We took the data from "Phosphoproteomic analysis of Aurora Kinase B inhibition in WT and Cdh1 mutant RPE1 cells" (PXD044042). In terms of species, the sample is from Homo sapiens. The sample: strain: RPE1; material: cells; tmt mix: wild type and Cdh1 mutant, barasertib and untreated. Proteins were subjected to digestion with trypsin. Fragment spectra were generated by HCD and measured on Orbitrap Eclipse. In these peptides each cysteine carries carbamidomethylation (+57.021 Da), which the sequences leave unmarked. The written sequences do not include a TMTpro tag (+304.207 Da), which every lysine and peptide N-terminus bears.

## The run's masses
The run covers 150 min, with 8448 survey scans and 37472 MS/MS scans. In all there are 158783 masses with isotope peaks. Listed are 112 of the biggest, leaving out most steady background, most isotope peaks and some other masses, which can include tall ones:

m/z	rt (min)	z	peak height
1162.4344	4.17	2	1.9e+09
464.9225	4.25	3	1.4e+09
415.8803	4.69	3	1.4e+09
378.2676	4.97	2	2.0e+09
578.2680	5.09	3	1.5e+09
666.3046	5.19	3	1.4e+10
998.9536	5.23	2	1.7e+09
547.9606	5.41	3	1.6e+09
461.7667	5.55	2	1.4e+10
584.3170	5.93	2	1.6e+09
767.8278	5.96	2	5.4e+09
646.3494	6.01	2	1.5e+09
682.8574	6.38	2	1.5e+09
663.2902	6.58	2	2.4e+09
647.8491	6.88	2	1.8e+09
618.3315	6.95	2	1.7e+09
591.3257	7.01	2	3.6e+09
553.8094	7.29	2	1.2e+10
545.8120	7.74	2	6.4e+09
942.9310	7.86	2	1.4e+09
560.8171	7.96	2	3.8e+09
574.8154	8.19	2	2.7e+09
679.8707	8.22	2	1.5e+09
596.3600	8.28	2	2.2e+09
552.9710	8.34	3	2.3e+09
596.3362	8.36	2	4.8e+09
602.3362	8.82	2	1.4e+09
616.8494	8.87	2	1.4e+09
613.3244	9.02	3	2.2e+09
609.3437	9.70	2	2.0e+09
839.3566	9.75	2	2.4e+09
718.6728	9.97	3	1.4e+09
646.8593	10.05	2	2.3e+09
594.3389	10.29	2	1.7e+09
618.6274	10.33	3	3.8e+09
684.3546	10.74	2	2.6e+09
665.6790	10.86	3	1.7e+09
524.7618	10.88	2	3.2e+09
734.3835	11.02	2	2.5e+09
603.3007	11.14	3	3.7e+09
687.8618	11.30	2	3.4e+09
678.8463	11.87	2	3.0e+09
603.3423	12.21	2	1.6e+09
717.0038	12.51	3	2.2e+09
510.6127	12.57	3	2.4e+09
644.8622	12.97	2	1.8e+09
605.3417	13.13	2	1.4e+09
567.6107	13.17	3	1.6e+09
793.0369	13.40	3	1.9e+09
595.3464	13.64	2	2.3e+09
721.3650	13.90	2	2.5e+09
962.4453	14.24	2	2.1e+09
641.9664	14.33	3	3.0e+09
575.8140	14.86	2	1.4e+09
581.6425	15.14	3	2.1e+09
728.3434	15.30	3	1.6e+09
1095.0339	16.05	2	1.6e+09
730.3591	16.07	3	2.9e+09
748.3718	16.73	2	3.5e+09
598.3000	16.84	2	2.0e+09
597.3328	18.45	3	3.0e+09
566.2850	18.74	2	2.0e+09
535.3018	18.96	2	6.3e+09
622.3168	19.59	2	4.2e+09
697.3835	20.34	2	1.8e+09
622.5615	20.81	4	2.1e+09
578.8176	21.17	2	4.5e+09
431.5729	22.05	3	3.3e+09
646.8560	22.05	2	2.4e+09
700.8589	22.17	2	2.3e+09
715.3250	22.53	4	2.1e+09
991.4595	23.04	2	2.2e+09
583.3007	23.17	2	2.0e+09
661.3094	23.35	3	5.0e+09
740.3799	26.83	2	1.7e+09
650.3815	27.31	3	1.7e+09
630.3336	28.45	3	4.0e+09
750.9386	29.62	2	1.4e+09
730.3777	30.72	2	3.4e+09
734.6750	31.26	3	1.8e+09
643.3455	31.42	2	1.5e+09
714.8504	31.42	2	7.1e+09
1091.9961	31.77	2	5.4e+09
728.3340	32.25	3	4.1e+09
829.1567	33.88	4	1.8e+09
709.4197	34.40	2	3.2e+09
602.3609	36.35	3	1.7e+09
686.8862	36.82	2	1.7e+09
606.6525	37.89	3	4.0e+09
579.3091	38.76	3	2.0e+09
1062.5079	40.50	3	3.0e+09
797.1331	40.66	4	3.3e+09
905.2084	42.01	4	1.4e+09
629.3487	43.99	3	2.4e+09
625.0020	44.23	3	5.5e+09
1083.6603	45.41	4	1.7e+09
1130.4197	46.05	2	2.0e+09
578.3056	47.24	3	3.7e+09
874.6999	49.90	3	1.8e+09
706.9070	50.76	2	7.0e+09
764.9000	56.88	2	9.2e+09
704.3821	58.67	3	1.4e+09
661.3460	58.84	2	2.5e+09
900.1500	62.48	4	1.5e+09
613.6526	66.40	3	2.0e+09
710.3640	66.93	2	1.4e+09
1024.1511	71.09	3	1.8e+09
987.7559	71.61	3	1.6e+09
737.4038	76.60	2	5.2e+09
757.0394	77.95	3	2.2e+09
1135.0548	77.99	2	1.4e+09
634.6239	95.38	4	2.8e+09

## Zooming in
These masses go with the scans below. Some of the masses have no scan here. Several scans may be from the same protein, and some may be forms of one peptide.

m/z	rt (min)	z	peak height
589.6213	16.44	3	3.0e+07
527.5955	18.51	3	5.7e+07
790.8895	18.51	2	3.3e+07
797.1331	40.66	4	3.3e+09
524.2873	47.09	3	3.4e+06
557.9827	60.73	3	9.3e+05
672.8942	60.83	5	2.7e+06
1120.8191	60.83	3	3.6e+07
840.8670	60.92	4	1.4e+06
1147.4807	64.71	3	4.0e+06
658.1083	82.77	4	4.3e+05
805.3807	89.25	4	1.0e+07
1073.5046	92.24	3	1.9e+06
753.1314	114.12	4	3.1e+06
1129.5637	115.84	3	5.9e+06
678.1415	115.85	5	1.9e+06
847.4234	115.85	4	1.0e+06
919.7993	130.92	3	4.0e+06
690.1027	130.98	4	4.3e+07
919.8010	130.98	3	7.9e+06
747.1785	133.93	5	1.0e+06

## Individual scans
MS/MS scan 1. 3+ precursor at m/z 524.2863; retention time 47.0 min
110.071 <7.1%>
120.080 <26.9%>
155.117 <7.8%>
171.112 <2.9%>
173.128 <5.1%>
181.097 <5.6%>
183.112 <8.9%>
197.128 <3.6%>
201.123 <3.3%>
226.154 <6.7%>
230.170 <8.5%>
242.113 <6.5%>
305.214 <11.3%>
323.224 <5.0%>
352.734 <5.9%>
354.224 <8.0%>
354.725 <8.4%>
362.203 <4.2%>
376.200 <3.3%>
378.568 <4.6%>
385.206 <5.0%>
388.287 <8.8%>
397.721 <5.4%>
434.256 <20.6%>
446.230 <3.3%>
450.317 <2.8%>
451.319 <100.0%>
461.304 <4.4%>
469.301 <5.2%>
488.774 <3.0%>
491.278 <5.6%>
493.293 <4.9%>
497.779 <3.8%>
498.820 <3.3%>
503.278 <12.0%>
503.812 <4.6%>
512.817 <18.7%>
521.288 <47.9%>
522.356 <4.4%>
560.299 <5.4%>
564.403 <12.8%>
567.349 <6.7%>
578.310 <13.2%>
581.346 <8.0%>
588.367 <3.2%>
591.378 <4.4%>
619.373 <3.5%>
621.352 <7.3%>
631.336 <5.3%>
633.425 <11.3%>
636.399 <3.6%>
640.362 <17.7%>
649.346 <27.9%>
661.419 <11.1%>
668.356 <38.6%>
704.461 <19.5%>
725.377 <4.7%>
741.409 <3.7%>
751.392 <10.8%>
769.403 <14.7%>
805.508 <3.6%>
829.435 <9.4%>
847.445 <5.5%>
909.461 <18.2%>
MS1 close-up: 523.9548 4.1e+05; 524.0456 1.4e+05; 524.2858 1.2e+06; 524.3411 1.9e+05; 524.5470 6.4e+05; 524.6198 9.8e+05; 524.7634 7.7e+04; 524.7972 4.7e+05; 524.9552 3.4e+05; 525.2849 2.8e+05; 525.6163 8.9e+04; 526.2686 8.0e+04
Peptide call: ESFTAS[Phospho]LK [0.99]
Protein: Dystonin (DST, Q03001)
Interpreted peaks: {"120.080": "immonium F", "305.214": "intact tag", "352.734": "y4-H3PO4++", "434.256": "b1+", "451.319": "y1+", "493.293": "a2+", "503.278": "b2-H2O+", "521.288": "b2+", "564.403": "y2+", "633.425": "y3-H3PO4+", "640.362": "a3+", "668.356": "b3+", "704.461": "y4-H3PO4+", "741.409": "a4+", "751.392": "b4-H2O+", "769.403": "b4+", "805.508": "y5-H3PO4+", "909.461": "b6-H3PO4+"}

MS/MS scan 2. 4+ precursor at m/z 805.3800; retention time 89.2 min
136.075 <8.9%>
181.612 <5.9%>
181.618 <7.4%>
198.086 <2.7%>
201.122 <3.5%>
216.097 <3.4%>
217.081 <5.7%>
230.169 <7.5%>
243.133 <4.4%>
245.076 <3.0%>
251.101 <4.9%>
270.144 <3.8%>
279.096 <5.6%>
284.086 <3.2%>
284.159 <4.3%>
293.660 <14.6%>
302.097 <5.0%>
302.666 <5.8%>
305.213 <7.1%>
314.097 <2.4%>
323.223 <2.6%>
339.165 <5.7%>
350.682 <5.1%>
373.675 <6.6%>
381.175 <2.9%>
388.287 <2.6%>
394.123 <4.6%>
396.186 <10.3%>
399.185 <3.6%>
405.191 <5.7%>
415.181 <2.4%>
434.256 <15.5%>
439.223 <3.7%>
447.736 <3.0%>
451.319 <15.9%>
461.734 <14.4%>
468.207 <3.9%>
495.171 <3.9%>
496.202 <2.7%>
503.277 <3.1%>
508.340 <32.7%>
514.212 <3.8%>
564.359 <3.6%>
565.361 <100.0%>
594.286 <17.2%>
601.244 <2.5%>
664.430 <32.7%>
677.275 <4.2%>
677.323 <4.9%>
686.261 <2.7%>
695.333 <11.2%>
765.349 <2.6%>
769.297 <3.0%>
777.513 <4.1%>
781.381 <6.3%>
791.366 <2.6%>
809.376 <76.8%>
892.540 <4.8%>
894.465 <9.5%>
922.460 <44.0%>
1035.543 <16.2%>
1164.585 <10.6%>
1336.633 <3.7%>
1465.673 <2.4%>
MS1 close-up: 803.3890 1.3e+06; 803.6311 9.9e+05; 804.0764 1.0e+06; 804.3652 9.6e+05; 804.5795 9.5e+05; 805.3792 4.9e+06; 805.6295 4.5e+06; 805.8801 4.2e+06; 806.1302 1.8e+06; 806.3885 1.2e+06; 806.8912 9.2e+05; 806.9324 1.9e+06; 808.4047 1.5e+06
Peptide call: ECTNILEGDESDS[Phospho]LTDYDIVGGK [0.35] / ECTNILEGDES[Phospho]DSLTDYDIVGGK [0.30] / ECTNILEGDESDSLT[Phospho]DYDIVGGK [0.20] / ECTNILEGDESDSLTDY[Phospho]DIVGGK [0.15]
These differ only in where the modification sits.
Protein: Dystonin (DST, Q03001)
Interpreted peaks (best match): {"136.075": "immonium Y", "198.086": "int. TN-H2O", "216.097": "int. TN", "217.081": "int. ES", "243.133": "int. LE", "245.076": "int. DE", "251.101": "int. DY-CO", "279.096": "int. DY", "284.086": "int. EGD-H2O", "302.097": "int. EGD", "305.213": "intact tag", "394.123": "int. DYD", "415.181": "int. LEGD", "434.256": "b1+", "451.319": "y1+", "495.171": "int. TDYD", "508.340": "y2+", "565.361": "y3+", "594.286": "b2+", "664.430": "y4+", "677.323": "b3-H2O+", "695.333": "b3+", "777.513": "y5+", "781.381": "a4+", "791.366": "b4-H2O+", "809.376": "b4+", "892.540": "y6+", "894.465": "a5+", "922.460": "b5+", "1035.543": "b6+", "1164.585": "b7+", "1336.633": "b9+", "1465.673": "b10+"}

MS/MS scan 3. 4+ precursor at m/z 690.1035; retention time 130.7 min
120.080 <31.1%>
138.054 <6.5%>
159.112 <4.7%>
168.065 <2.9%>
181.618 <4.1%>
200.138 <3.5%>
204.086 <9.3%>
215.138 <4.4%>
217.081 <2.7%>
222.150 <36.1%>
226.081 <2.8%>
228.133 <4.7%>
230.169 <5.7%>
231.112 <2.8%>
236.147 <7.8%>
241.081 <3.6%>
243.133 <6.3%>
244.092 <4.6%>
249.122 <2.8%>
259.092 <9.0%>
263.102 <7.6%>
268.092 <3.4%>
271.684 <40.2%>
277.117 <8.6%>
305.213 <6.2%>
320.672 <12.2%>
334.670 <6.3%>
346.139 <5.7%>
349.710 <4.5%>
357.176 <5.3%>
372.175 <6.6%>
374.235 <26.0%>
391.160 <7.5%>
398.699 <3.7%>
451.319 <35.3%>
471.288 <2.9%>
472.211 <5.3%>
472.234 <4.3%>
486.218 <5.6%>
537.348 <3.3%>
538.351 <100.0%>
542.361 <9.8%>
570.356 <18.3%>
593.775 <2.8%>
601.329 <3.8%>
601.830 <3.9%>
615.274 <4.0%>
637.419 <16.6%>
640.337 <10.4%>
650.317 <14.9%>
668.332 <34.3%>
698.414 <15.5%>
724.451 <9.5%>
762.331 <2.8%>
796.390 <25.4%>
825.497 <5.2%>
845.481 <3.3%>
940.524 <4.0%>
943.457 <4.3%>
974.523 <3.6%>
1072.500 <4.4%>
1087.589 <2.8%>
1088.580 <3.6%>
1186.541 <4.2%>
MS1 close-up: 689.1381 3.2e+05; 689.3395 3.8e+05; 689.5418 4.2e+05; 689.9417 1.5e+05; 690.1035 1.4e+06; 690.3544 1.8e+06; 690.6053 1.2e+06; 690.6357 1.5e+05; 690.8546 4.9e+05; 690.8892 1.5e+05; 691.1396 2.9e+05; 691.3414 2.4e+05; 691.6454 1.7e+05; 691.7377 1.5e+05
Peptide call: S[Phospho]PVQFENLEEIFDTSVSK [0.99]
Protein: Dystonin (DST, Q03001)
Interpreted peaks: {"120.080": "immonium F", "200.138": "int. VQ-CO", "215.138": "int. LE-CO", "217.081": "int. DT", "226.081": "int. EN-H2O", "228.133": "int. VQ", "241.081": "int. EE-H2O", "243.133": "int. LE", "244.092": "int. EN", "249.122": "int. FE-CO", "259.092": "int. EE", "263.102": "int. FD", "277.117": "int. FE", "305.213": "intact tag", "357.176": "int. ENL", "372.175": "int. LEE", "391.160": "int. FEN", "451.319": "y1+", "471.288": "b2-H3PO4+", "472.211": "b1+", "486.218": "int. ENLE", "538.351": "y2+", "570.356": "b3-H3PO4+", "637.419": "y3+", "640.337": "a3+", "650.317": "b3-H2O+", "668.332": "b3+", "698.414": "b4-H3PO4+", "724.451": "y4+", "796.390": "b4+", "825.497": "y5+", "845.481": "b5-H3PO4+", "940.524": "y6+", "943.457": "b5+", "974.523": "b6-H3PO4+", "1072.500": "b6+", "1087.589": "y7+", "1186.541": "b7+"}

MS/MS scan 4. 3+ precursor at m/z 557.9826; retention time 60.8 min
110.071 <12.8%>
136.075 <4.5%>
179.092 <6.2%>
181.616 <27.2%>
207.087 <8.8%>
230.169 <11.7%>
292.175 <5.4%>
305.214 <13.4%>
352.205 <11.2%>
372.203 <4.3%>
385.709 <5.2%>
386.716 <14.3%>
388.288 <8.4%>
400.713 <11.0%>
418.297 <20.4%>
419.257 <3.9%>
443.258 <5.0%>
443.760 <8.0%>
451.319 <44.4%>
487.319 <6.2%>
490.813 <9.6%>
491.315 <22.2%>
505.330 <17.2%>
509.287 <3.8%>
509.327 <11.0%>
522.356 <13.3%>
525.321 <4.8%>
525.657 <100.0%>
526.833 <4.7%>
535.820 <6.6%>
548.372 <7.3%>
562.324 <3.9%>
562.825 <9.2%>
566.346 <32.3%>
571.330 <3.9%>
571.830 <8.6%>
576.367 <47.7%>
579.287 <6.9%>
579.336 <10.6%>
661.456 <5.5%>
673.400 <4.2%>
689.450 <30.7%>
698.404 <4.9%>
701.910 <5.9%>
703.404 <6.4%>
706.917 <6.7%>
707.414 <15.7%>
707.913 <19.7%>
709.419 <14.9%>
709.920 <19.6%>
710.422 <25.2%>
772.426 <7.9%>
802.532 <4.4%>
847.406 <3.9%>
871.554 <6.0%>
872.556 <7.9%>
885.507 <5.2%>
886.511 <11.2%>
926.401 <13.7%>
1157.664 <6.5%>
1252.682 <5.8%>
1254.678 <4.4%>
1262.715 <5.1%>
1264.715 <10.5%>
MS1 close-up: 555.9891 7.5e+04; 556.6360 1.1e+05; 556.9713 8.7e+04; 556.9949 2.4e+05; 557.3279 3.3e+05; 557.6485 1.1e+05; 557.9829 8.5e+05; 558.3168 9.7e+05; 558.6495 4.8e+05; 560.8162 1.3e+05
Peptide call: LSALLS[Phospho]HDK [0.99]
Protein: Dystonin (DST, Q03001)
Interpreted peaks: {"110.071": "immonium H", "305.214": "intact tag", "352.205": "y3++", "386.716": "y4-H3PO4++", "418.297": "b1+", "443.258": "y5-H3PO4++", "451.319": "y1+", "487.319": "b2-H2O+", "505.330": "b2+", "525.321": "prec-H3PO4+++", "548.372": "a3+", "562.324": "b8-H3PO4++", "566.346": "y2+", "576.367": "b3+", "661.456": "a4+", "689.450": "b4+", "703.404": "y3+", "772.426": "y4-H3PO4+", "802.532": "b5+", "871.554": "b6-H3PO4+", "885.507": "y5-H3PO4+"}

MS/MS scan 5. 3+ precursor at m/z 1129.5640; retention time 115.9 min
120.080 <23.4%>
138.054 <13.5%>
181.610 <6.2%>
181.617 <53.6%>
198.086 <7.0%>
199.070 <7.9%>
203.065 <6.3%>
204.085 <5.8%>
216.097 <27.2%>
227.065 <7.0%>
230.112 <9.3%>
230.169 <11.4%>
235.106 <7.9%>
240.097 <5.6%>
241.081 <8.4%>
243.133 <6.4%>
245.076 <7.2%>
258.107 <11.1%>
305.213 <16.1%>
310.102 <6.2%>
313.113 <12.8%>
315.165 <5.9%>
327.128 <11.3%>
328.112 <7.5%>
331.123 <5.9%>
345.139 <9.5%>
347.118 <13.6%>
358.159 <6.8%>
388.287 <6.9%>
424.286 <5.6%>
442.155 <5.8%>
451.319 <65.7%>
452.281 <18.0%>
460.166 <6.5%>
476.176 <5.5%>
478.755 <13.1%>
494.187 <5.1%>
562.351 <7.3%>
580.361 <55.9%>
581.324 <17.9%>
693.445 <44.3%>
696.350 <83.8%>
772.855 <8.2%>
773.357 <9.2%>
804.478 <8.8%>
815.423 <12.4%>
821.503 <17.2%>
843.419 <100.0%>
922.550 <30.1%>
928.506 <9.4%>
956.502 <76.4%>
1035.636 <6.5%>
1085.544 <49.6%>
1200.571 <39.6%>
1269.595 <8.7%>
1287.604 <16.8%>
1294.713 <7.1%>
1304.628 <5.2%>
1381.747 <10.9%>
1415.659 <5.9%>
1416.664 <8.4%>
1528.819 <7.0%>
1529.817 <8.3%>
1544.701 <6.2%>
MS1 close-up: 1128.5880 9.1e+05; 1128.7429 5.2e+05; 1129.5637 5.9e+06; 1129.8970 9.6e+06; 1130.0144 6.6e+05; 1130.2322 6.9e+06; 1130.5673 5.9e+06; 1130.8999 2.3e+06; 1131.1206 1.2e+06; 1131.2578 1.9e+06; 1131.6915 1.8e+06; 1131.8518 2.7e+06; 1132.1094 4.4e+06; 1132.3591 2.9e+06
Peptide call: FEDFLEDSQESQVFSGSDITQLEK [0.99]
Protein: Dystonin (DST, Q03001)
Interpreted peaks: {"120.080": "immonium F", "198.086": "int. SQ-H2O", "203.065": "int. DS", "216.097": "int. SQ", "227.065": "int. ED-H2O", "230.112": "int. TQ", "235.106": "int. FS", "240.097": "int. QE-H2O", "243.133": "int. LE", "245.076": "int. ED", "258.107": "int. QE", "305.213": "intact tag", "313.113": "int. DSQ-H2O", "315.165": "int. SQV", "327.128": "int. SQE-H2O", "331.123": "int. DSQ", "345.139": "int. SQE", "347.118": "int. SGSD", "358.159": "int. LED", "424.286": "a1+", "451.319": "y1+", "452.281": "b1+", "460.166": "int. EDSQ", "562.351": "y2-H2O+", "580.361": "y2+", "581.324": "b2+", "693.445": "y3+", "696.350": "b3+", "804.478": "y4-NH3+", "815.423": "a4+", "821.503": "y4+", "843.419": "b4+", "922.550": "y5+", "928.506": "a5+", "956.502": "b5+", "1035.636": "y6+", "1085.544": "b6+", "1200.571": "b7+", "1269.595": "b8-H2O+", "1287.604": "b8+", "1294.713": "y9+", "1381.747": "y10+", "1415.659": "b9+", "1416.664": "b9+ isotope", "1528.819": "y11+", "1529.817": "y11+ isotope", "1544.701": "b10+"}

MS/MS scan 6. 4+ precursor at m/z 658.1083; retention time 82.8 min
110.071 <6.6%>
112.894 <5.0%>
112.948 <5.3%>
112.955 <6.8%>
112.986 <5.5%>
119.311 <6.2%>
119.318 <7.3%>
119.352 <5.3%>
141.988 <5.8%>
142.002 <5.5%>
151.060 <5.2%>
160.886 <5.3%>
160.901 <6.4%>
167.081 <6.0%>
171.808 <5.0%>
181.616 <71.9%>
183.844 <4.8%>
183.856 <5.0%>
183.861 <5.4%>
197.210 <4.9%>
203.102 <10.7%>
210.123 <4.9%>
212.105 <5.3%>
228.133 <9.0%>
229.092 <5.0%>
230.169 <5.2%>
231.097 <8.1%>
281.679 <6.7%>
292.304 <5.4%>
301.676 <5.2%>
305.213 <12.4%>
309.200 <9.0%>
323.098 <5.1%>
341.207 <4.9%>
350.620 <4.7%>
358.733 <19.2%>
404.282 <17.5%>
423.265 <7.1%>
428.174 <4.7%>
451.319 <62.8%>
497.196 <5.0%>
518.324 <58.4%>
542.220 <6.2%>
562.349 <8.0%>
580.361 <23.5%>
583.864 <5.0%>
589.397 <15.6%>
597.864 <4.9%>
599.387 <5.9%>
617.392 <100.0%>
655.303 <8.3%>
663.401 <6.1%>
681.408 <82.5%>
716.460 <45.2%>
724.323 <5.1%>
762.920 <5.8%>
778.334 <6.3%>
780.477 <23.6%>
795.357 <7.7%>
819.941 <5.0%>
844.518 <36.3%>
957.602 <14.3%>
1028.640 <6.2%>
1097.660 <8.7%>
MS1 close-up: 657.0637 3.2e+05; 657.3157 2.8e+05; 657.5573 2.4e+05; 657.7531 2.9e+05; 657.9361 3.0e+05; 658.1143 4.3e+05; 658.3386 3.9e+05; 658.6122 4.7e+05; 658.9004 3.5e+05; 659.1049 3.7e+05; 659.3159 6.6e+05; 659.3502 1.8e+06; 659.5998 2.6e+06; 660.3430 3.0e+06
Peptide call: VNVVQLAS[Phospho]PSENNLVTEK [0.90] / VNVVQLASPS[Phospho]ENNLVTEK [0.05]
These differ only in where the modification sits.
Protein: Dystonin (DST, Q03001)
Interpreted peaks (best match): {"203.102": "int. TE-CO", "228.133": "int. VQ", "229.092": "int. NN", "231.097": "int. TE", "281.679": "y2-H2O++", "305.213": "intact tag", "341.207": "y3++", "404.282": "b1+", "428.174": "int. PSEN", "451.319": "y1+", "518.324": "b2+", "542.220": "int. PSENN", "562.349": "y2-H2O+", "580.361": "y2+", "589.397": "a3+", "599.387": "b3-H2O+", "617.392": "b3+", "655.303": "int. PSENNL", "663.401": "y3-H2O+", "681.408": "y3+", "716.460": "b4+", "780.477": "y4+", "844.518": "b5+", "957.602": "b6+", "1028.640": "b7+", "1097.660": "b8-H3PO4+"}

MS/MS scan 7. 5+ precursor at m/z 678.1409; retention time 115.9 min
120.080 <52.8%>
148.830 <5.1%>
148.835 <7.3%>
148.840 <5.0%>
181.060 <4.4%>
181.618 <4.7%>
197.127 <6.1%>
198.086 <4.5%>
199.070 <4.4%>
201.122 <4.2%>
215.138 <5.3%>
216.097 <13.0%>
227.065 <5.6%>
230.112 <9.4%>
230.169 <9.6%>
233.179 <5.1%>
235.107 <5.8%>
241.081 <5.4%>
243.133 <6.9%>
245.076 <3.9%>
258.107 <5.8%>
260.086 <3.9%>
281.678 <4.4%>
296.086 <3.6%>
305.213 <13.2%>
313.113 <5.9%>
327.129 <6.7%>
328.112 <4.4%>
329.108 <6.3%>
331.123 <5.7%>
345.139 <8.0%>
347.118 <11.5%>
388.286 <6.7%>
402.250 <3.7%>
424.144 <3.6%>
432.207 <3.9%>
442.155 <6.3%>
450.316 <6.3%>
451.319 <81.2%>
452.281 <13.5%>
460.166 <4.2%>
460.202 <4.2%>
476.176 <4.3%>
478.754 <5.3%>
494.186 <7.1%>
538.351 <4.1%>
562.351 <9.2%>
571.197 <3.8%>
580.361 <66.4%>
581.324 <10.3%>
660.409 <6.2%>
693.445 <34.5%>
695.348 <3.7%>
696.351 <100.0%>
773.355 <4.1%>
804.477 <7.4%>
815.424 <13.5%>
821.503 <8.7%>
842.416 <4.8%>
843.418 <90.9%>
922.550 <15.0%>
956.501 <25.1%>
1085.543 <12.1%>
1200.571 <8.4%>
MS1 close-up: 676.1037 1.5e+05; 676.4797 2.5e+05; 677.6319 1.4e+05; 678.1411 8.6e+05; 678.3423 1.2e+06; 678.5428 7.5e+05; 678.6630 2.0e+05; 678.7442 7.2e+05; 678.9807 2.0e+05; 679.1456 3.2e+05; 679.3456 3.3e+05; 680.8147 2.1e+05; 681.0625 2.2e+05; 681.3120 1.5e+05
The same neutral mass as scan 5, in a different charge state and at about the same time. Shared peaks include scan 5's b5+, b6+, b7+, y1+, y2+, y3+, y4+ and y5+.
Peptide call: FEDFLEDSQESQVFSGSDITQLEK [0.99]
Protein: Dystonin (DST, Q03001)
Interpreted peaks: {"120.080": "immonium F", "197.127": "int. IT-H2O", "198.086": "int. SQ-H2O", "215.138": "int. IT", "216.097": "int. SQ", "227.065": "int. ED-H2O", "230.112": "int. TQ", "235.107": "int. FS", "243.133": "int. LE", "245.076": "int. ED", "258.107": "int. QE", "260.086": "int. GSD", "281.678": "y2-H2O++", "305.213": "intact tag", "313.113": "int. DSQ-H2O", "327.129": "int. SQE-H2O", "331.123": "int. DSQ", "345.139": "int. SQE", "347.118": "int. SGSD", "402.250": "y4-H2O++", "451.319": "y1+", "452.281": "b1+", "460.166": "int. EDSQ", "562.351": "y2-H2O+", "580.361": "y2+", "581.324": "b2+", "693.445": "y3+", "696.351": "b3+", "804.477": "y4-NH3+", "815.424": "a4+", "821.503": "y4+", "843.418": "b4+", "922.550": "y5+", "956.501": "b5+", "1085.543": "b6+", "1200.571": "b7+"}

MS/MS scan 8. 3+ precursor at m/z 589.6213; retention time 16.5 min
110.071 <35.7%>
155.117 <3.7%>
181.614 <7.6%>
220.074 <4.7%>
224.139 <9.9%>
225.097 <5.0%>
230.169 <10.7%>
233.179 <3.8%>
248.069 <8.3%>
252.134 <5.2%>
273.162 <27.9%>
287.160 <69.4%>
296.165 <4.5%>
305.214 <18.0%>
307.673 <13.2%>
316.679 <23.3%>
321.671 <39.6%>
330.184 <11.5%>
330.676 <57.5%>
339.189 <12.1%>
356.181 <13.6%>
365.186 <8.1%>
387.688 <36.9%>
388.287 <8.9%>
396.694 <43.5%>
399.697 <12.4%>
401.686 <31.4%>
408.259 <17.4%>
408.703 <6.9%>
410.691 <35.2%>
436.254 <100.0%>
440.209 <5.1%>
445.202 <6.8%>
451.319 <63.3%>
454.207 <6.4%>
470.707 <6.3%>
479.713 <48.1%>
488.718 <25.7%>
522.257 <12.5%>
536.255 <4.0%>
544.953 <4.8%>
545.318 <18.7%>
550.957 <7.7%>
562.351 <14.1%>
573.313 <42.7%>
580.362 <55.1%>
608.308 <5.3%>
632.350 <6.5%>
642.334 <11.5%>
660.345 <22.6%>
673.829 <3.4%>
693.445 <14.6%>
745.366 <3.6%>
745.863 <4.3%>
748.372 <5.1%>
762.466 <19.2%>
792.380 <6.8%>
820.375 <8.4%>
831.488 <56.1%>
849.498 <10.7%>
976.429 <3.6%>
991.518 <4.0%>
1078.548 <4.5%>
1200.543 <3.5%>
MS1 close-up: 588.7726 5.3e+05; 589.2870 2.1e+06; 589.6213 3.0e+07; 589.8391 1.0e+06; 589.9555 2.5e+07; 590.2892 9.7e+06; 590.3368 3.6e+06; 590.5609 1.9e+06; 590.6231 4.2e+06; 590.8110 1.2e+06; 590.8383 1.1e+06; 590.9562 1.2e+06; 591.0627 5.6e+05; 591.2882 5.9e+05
Peptide call: MHSCSS[Phospho]LEK [0.90] / MHSCS[Phospho]SLEK [0.10]
These differ only in where the modification sits.
Protein: Dystonin (DST, Q03001)
Interpreted peaks (best match): {"110.071": "immonium H", "220.074": "int. SC-CO", "225.097": "int. HS", "248.069": "int. SC", "287.160": "b2++", "305.214": "intact tag", "321.671": "b3-H2O++", "330.676": "b3++", "401.686": "b4-H2O++", "408.259": "a1+", "410.691": "b4++", "436.254": "b1+", "445.202": "b5-H2O++", "451.319": "y1+", "454.207": "b5++", "488.718": "b6-H3PO4++", "545.318": "a2+", "562.351": "y2-H2O+", "573.313": "b2+", "580.362": "y2+", "632.350": "a3+", "642.334": "b3-H2O+", "660.345": "b3+", "693.445": "y3+", "762.466": "y4-H3PO4+", "792.380": "a4+", "820.375": "b4+", "849.498": "y5-H3PO4+", "976.429": "b6-H3PO4+"}

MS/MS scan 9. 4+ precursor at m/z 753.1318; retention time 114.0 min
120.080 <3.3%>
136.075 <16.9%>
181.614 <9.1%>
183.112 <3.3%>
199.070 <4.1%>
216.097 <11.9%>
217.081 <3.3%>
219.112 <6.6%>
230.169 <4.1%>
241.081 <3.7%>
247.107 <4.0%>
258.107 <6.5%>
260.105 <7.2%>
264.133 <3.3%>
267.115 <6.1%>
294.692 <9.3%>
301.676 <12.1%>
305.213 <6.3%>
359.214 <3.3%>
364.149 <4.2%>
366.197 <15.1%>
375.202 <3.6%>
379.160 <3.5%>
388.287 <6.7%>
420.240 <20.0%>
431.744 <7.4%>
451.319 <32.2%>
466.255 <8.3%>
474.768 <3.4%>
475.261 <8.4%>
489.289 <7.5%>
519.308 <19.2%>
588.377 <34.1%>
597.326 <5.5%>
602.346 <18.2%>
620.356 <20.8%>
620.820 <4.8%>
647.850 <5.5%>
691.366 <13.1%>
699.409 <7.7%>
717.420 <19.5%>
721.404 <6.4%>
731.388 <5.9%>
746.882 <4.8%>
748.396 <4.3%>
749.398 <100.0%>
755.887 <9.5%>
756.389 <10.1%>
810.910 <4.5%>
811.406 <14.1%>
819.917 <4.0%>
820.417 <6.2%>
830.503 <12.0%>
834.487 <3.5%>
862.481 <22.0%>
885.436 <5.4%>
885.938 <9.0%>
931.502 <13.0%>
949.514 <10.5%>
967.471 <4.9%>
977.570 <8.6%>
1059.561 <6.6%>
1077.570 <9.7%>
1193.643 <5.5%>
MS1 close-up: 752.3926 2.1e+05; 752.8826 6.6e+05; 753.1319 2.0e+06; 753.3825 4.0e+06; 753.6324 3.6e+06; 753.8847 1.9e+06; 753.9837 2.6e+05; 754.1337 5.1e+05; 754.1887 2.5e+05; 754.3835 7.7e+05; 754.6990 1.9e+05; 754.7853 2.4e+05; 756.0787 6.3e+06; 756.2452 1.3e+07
Peptide call: DVTELSQYMQESTSEFLEHK [0.99]
Protein: Dystonin (DST, Q03001)
Interpreted peaks: {"120.080": "immonium F", "136.075": "immonium Y", "199.070": "int. ES-H2O", "216.097": "int. SQ", "217.081": "int. ES", "258.107": "int. QE", "260.105": "int. MQ", "294.692": "y2++", "305.213": "intact tag", "359.214": "y3++", "364.149": "int. SEF", "379.160": "int. SQY", "420.240": "b1+", "451.319": "y1+", "489.289": "y5++", "519.308": "b2+", "588.377": "y2+", "597.326": "y7++", "602.346": "b3-H2O+", "620.356": "b3+", "647.850": "y8++", "691.366": "y9++", "699.409": "y3-H2O+", "717.420": "y3+", "721.404": "a4+", "731.388": "b4-H2O+", "746.882": "y10-H2O++", "749.398": "b4+", "755.887": "y10++", "756.389": "y10++ isotope", "810.910": "y11-H2O++", "811.406": "y11-NH3++", "819.917": "y11++", "820.417": "y11++ isotope", "830.503": "y4+", "834.487": "a5+", "862.481": "b5+", "885.436": "y12++", "885.938": "y12++ isotope", "931.502": "b6-H2O+", "949.514": "b6+", "977.570": "y5+", "1059.561": "b7-H2O+", "1077.570": "b7+", "1193.643": "y7+"}

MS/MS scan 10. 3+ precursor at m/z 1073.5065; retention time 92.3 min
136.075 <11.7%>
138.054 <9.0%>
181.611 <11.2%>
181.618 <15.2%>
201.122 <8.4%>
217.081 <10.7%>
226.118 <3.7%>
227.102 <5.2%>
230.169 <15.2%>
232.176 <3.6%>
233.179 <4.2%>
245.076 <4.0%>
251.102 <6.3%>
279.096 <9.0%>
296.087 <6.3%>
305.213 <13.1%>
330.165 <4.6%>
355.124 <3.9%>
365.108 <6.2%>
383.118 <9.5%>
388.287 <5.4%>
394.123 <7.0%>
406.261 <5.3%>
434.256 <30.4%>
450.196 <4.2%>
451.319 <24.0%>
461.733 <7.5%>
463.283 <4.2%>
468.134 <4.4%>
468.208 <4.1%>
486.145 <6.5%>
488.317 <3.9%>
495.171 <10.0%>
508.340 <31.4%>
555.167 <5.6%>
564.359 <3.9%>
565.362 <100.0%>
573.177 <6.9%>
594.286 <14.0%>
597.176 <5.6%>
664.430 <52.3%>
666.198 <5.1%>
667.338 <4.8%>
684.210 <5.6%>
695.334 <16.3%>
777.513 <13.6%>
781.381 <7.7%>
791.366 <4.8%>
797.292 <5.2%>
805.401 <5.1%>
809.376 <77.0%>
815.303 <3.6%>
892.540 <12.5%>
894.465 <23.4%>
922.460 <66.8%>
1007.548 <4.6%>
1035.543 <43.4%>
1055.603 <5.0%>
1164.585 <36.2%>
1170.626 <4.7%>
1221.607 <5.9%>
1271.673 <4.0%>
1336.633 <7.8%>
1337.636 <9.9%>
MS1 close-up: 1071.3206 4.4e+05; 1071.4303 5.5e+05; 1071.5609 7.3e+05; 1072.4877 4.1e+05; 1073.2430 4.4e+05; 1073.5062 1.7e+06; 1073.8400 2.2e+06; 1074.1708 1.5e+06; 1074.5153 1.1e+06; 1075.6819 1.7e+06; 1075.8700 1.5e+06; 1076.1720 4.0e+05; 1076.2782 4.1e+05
Peptide call: ECTNILEGDESDS[Phospho]LTDYDIVGGK [0.50] / ECTNILEGDES[Phospho]DSLTDYDIVGGK [0.50]
These differ only in where the modification sits.
Protein: Dystonin (DST, Q03001)
Interpreted peaks (best match): {"136.075": "immonium Y", "217.081": "int. ES", "245.076": "int. DE", "251.102": "int. DY-CO", "279.096": "int. DY", "305.213": "intact tag", "330.165": "int. LTD", "394.123": "int. DYD", "406.261": "a1+", "434.256": "b1+", "451.319": "y1+", "495.171": "int. TDYD", "508.340": "y2+", "565.362": "y3+", "594.286": "b2+", "664.430": "y4+", "667.338": "a3+", "695.334": "b3+", "777.513": "y5+", "781.381": "a4+", "791.366": "b4-H2O+", "809.376": "b4+", "892.540": "y6+", "894.465": "a5+", "922.460": "b5+", "1007.548": "a6+", "1035.543": "b6+", "1055.603": "y7+", "1164.585": "b7+", "1170.626": "y8+", "1221.607": "b8+", "1271.673": "y9+", "1336.633": "b9+", "1337.636": "b9+ isotope"}

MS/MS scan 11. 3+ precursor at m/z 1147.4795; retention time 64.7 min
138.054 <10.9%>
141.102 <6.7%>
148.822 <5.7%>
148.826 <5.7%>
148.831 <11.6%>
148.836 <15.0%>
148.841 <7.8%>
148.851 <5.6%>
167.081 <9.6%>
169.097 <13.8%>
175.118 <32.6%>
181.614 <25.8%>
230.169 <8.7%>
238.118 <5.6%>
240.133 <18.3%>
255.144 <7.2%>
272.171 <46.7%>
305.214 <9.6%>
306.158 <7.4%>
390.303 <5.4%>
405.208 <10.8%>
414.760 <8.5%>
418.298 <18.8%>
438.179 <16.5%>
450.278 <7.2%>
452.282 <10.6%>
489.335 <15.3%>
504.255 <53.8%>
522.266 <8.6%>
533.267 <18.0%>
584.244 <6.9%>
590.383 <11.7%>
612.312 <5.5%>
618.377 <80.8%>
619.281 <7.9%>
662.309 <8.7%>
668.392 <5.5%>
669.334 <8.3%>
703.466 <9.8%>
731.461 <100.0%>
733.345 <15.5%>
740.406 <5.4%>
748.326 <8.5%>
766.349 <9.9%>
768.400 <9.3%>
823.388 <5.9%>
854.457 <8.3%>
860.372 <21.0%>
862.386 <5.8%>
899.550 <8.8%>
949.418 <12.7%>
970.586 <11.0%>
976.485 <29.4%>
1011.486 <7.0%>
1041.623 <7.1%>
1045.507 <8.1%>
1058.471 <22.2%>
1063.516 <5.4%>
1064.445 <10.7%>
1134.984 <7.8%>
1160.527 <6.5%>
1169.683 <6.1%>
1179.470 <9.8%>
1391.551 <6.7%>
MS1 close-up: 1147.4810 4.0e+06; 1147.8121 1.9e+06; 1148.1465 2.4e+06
Peptide call: FCGVNET[Phospho]ENEDNTNRDSPIFDYS[Phospho]PR [0.50] / FCGVNETENEDNT[Phospho]NRDSPIFDYS[Phospho]PR [0.25] / FCGVNETENEDNTNRDS[Phospho]PIFDYS[Phospho]PR [0.25]
These differ only in where the modification sits.
Protein: Dystonin (DST, Q03001)
Interpreted peaks (best match): {"175.118": "y1+", "255.144": "y2-NH3+", "272.171": "y2+", "305.214": "intact tag", "452.282": "b1+", "504.255": "y4-H3PO4+", "612.312": "b2+", "619.281": "y5-H3PO4+", "669.334": "b3+", "740.406": "a4+", "766.349": "y6-H3PO4+", "768.400": "b4+", "976.485": "y8-H3PO4+", "1011.486": "b6+", "1063.516": "y9-H3PO4+", "1134.984": "b17-H3PO4++"}

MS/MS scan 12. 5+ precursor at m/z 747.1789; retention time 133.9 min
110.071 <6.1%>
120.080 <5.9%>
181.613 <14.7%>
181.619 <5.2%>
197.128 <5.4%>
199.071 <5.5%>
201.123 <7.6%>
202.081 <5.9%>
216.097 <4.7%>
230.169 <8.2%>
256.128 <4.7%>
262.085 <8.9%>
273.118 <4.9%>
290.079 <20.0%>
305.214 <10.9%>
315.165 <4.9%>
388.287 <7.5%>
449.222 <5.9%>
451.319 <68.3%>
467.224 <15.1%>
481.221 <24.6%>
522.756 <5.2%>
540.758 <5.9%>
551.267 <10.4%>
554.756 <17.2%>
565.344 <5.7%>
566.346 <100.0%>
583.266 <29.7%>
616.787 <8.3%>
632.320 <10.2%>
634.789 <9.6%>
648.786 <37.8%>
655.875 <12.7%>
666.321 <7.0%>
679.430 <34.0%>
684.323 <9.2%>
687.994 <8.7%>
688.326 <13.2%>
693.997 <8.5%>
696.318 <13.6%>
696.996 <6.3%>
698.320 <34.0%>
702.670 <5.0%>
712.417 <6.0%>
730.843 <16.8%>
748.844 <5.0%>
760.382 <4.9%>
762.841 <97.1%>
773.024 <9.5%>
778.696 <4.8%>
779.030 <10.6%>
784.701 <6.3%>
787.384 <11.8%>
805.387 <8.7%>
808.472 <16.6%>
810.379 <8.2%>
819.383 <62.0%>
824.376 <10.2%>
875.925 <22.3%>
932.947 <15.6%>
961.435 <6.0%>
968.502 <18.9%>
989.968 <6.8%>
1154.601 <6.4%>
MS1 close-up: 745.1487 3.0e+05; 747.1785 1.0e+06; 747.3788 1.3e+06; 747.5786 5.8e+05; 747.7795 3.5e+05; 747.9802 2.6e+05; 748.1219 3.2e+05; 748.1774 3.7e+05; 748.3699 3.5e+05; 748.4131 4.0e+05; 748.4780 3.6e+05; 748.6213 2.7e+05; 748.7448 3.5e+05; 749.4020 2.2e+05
Peptide call: EM[Oxidation]DQHFGMVELLNNTANSLLSVCEIDK [0.99]
Protein: Dystonin (DST, Q03001)
Interpreted peaks: {"110.071": "immonium H", "120.080": "immonium F", "201.123": "int. SL", "202.081": "int. NS", "216.097": "int. NT", "262.085": "int. CE-CO", "273.118": "int. ANS", "290.079": "int. CE", "305.214": "intact tag", "315.165": "int. NSL", "451.319": "y1+", "481.221": "b5++", "554.756": "b6++", "566.346": "y2+", "583.266": "b7++", "632.320": "b3-CH4SO+", "648.786": "b8++", "679.430": "y3+", "696.318": "b3+", "698.320": "b9++", "760.382": "b4-CH4SO+", "762.841": "b10++", "808.472": "y4+", "810.379": "b11-H2O++", "819.383": "b11++", "824.376": "b4+", "875.925": "b12++", "932.947": "b13++", "961.435": "b5+", "968.502": "y5+", "989.968": "b14++", "1154.601": "y7+"}

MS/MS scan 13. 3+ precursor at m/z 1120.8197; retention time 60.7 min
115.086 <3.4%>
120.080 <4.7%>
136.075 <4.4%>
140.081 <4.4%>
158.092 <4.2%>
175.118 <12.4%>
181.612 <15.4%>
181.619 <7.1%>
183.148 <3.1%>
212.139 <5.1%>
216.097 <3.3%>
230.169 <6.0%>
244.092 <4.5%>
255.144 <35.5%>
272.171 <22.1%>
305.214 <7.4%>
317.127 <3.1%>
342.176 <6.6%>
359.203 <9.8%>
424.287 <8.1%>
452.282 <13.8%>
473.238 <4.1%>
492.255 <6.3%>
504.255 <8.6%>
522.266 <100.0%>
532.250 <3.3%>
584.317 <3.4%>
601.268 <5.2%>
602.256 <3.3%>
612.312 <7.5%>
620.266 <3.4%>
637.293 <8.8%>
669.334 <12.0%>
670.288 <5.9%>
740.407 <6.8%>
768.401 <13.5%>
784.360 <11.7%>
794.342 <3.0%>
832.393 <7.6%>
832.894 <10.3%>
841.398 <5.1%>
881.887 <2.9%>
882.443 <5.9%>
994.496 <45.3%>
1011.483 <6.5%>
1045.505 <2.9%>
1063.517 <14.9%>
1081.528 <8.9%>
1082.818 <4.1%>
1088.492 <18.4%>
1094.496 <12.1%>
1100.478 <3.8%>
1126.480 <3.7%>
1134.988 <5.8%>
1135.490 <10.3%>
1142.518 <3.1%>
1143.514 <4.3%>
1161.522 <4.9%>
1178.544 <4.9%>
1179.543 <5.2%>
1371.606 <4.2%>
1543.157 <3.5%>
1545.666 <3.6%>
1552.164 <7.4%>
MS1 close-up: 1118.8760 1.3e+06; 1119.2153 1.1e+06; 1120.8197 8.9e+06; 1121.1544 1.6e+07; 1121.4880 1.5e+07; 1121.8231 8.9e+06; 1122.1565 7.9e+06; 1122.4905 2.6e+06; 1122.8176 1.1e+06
Peptide call: FCGVNETENEDNTNRDS[Phospho]PIFDYSPR [0.95]
Protein: Dystonin (DST, Q03001)
Interpreted peaks: {"120.080": "immonium F", "136.075": "immonium Y", "158.092": "y1-NH3+", "175.118": "y1+", "216.097": "int. NT", "244.092": "int. NE", "255.144": "y2-NH3+", "272.171": "y2+", "305.214": "intact tag", "317.127": "int. CGV", "342.176": "y3-NH3+", "359.203": "y3+", "424.287": "a1+", "452.282": "b1+", "473.238": "int. PIFD", "504.255": "y4-H2O+", "522.266": "y4+", "584.317": "a2+", "612.312": "b2+", "620.266": "y5-NH3+", "637.293": "y5+", "669.334": "b3+", "740.407": "a4+", "768.401": "b4+", "784.360": "y6+", "832.393": "y14-H3PO4++", "832.894": "y14-H3PO4++ isotope", "882.443": "b5+", "994.496": "y8+", "1011.483": "b6+", "1063.517": "y9-H3PO4+", "1100.478": "b16++", "1134.988": "b17-H3PO4++", "1135.490": "b17-H3PO4++ isotope", "1178.544": "y10-H3PO4+", "1179.543": "y10-H3PO4+ isotope"}

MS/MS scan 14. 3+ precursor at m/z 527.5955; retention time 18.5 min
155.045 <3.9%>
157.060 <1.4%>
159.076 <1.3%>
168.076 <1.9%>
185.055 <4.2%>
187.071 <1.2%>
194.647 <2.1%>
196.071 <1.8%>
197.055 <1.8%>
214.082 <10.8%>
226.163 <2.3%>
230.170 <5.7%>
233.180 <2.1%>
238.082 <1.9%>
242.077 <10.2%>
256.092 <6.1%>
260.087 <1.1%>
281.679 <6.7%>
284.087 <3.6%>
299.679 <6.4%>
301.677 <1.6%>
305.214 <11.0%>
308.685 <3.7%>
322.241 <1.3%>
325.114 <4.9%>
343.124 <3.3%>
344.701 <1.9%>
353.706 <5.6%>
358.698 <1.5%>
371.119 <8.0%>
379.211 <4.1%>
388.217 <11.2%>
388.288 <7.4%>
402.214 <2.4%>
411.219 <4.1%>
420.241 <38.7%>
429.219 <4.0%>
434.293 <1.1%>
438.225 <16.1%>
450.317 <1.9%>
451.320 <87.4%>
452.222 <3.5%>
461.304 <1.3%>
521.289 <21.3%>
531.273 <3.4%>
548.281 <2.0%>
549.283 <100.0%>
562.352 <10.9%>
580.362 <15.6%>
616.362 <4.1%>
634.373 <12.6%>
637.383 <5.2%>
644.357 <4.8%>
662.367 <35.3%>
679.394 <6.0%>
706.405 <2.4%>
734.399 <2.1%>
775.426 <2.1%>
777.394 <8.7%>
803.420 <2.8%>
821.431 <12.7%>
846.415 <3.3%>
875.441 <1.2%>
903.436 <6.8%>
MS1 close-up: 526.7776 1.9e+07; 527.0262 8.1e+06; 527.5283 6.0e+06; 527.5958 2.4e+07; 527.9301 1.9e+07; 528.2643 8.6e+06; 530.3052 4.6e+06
Peptide call: DELDS[Phospho]GEK [0.99]
Protein: Dystonin (DST, Q03001)
Interpreted peaks: {"159.076": "int. GE-CO", "187.071": "int. GE", "226.163": "y1++", "281.679": "y2-H2O++", "305.214": "intact tag", "353.706": "y4-H3PO4++", "411.219": "y5-H3PO4++", "420.241": "b1+", "434.293": "y1-NH3+", "451.320": "y1+", "521.289": "a2+", "531.273": "b2-H2O+", "549.283": "b2+", "562.352": "y2-H2O+", "580.362": "y2+", "634.373": "a3+", "637.383": "y3+", "644.357": "b3-H2O+", "662.367": "b3+", "706.405": "y4-H3PO4+", "777.394": "b4+", "821.431": "y5-H3PO4+", "846.415": "b5-H3PO4+", "903.436": "b6-H3PO4+"}

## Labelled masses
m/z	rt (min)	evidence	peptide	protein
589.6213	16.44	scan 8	MHSCSS[Phospho]LEK (site uncertain)	DST
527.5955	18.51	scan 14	DELDS[Phospho]GEK	DST
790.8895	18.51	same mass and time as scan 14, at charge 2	DELDS[Phospho]GEK	DST
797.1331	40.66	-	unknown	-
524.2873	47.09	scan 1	ESFTAS[Phospho]LK	DST
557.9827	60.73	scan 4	LSALLS[Phospho]HDK	DST
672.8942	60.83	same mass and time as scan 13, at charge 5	FCGVNETENEDNTNRDS[Phospho]PIFDYSPR	DST
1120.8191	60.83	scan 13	FCGVNETENEDNTNRDS[Phospho]PIFDYSPR	DST
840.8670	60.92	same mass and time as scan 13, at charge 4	FCGVNETENEDNTNRDS[Phospho]PIFDYSPR	DST
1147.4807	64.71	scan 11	FCGVNET[Phospho]ENEDNTNRDSPIFDYS[Phospho]PR (site uncertain)	DST
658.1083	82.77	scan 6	VNVVQLAS[Phospho]PSENNLVTEK (site uncertain)	DST
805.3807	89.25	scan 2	ECTNILEGDESDS[Phospho]LTDYDIVGGK (site uncertain)	DST
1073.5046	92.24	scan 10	ECTNILEGDESDS[Phospho]LTDYDIVGGK (site uncertain)	DST
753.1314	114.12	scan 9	DVTELSQYMQESTSEFLEHK	DST
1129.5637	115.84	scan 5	FEDFLEDSQESQVFSGSDITQLEK	DST
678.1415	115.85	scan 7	FEDFLEDSQESQVFSGSDITQLEK	DST
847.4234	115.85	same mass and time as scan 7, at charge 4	FEDFLEDSQESQVFSGSDITQLEK	DST
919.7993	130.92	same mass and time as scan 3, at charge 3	S[Phospho]PVQFENLEEIFDTSVSK	DST
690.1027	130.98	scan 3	S[Phospho]PVQFENLEEIFDTSVSK	DST
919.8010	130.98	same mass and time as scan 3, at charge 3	S[Phospho]PVQFENLEEIFDTSVSK	DST
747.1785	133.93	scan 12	EM[Oxidation]DQHFGMVELLNNTANSLLSVCEIDK	DST

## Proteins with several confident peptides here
- Scans 1, 2, 3, 4, 5, 6, 7, 8, 9, 10, 11, 12, 13 and 14: 11 peptides of Dystonin (DST, Q03001). These scans cover residues 1016-1039, 2199-2232, 2487-2494, 2517-2547, 2652-2660, 2664-2681, 2919-2936, 4298-4317 and 5003-5029 of its 7570 residues.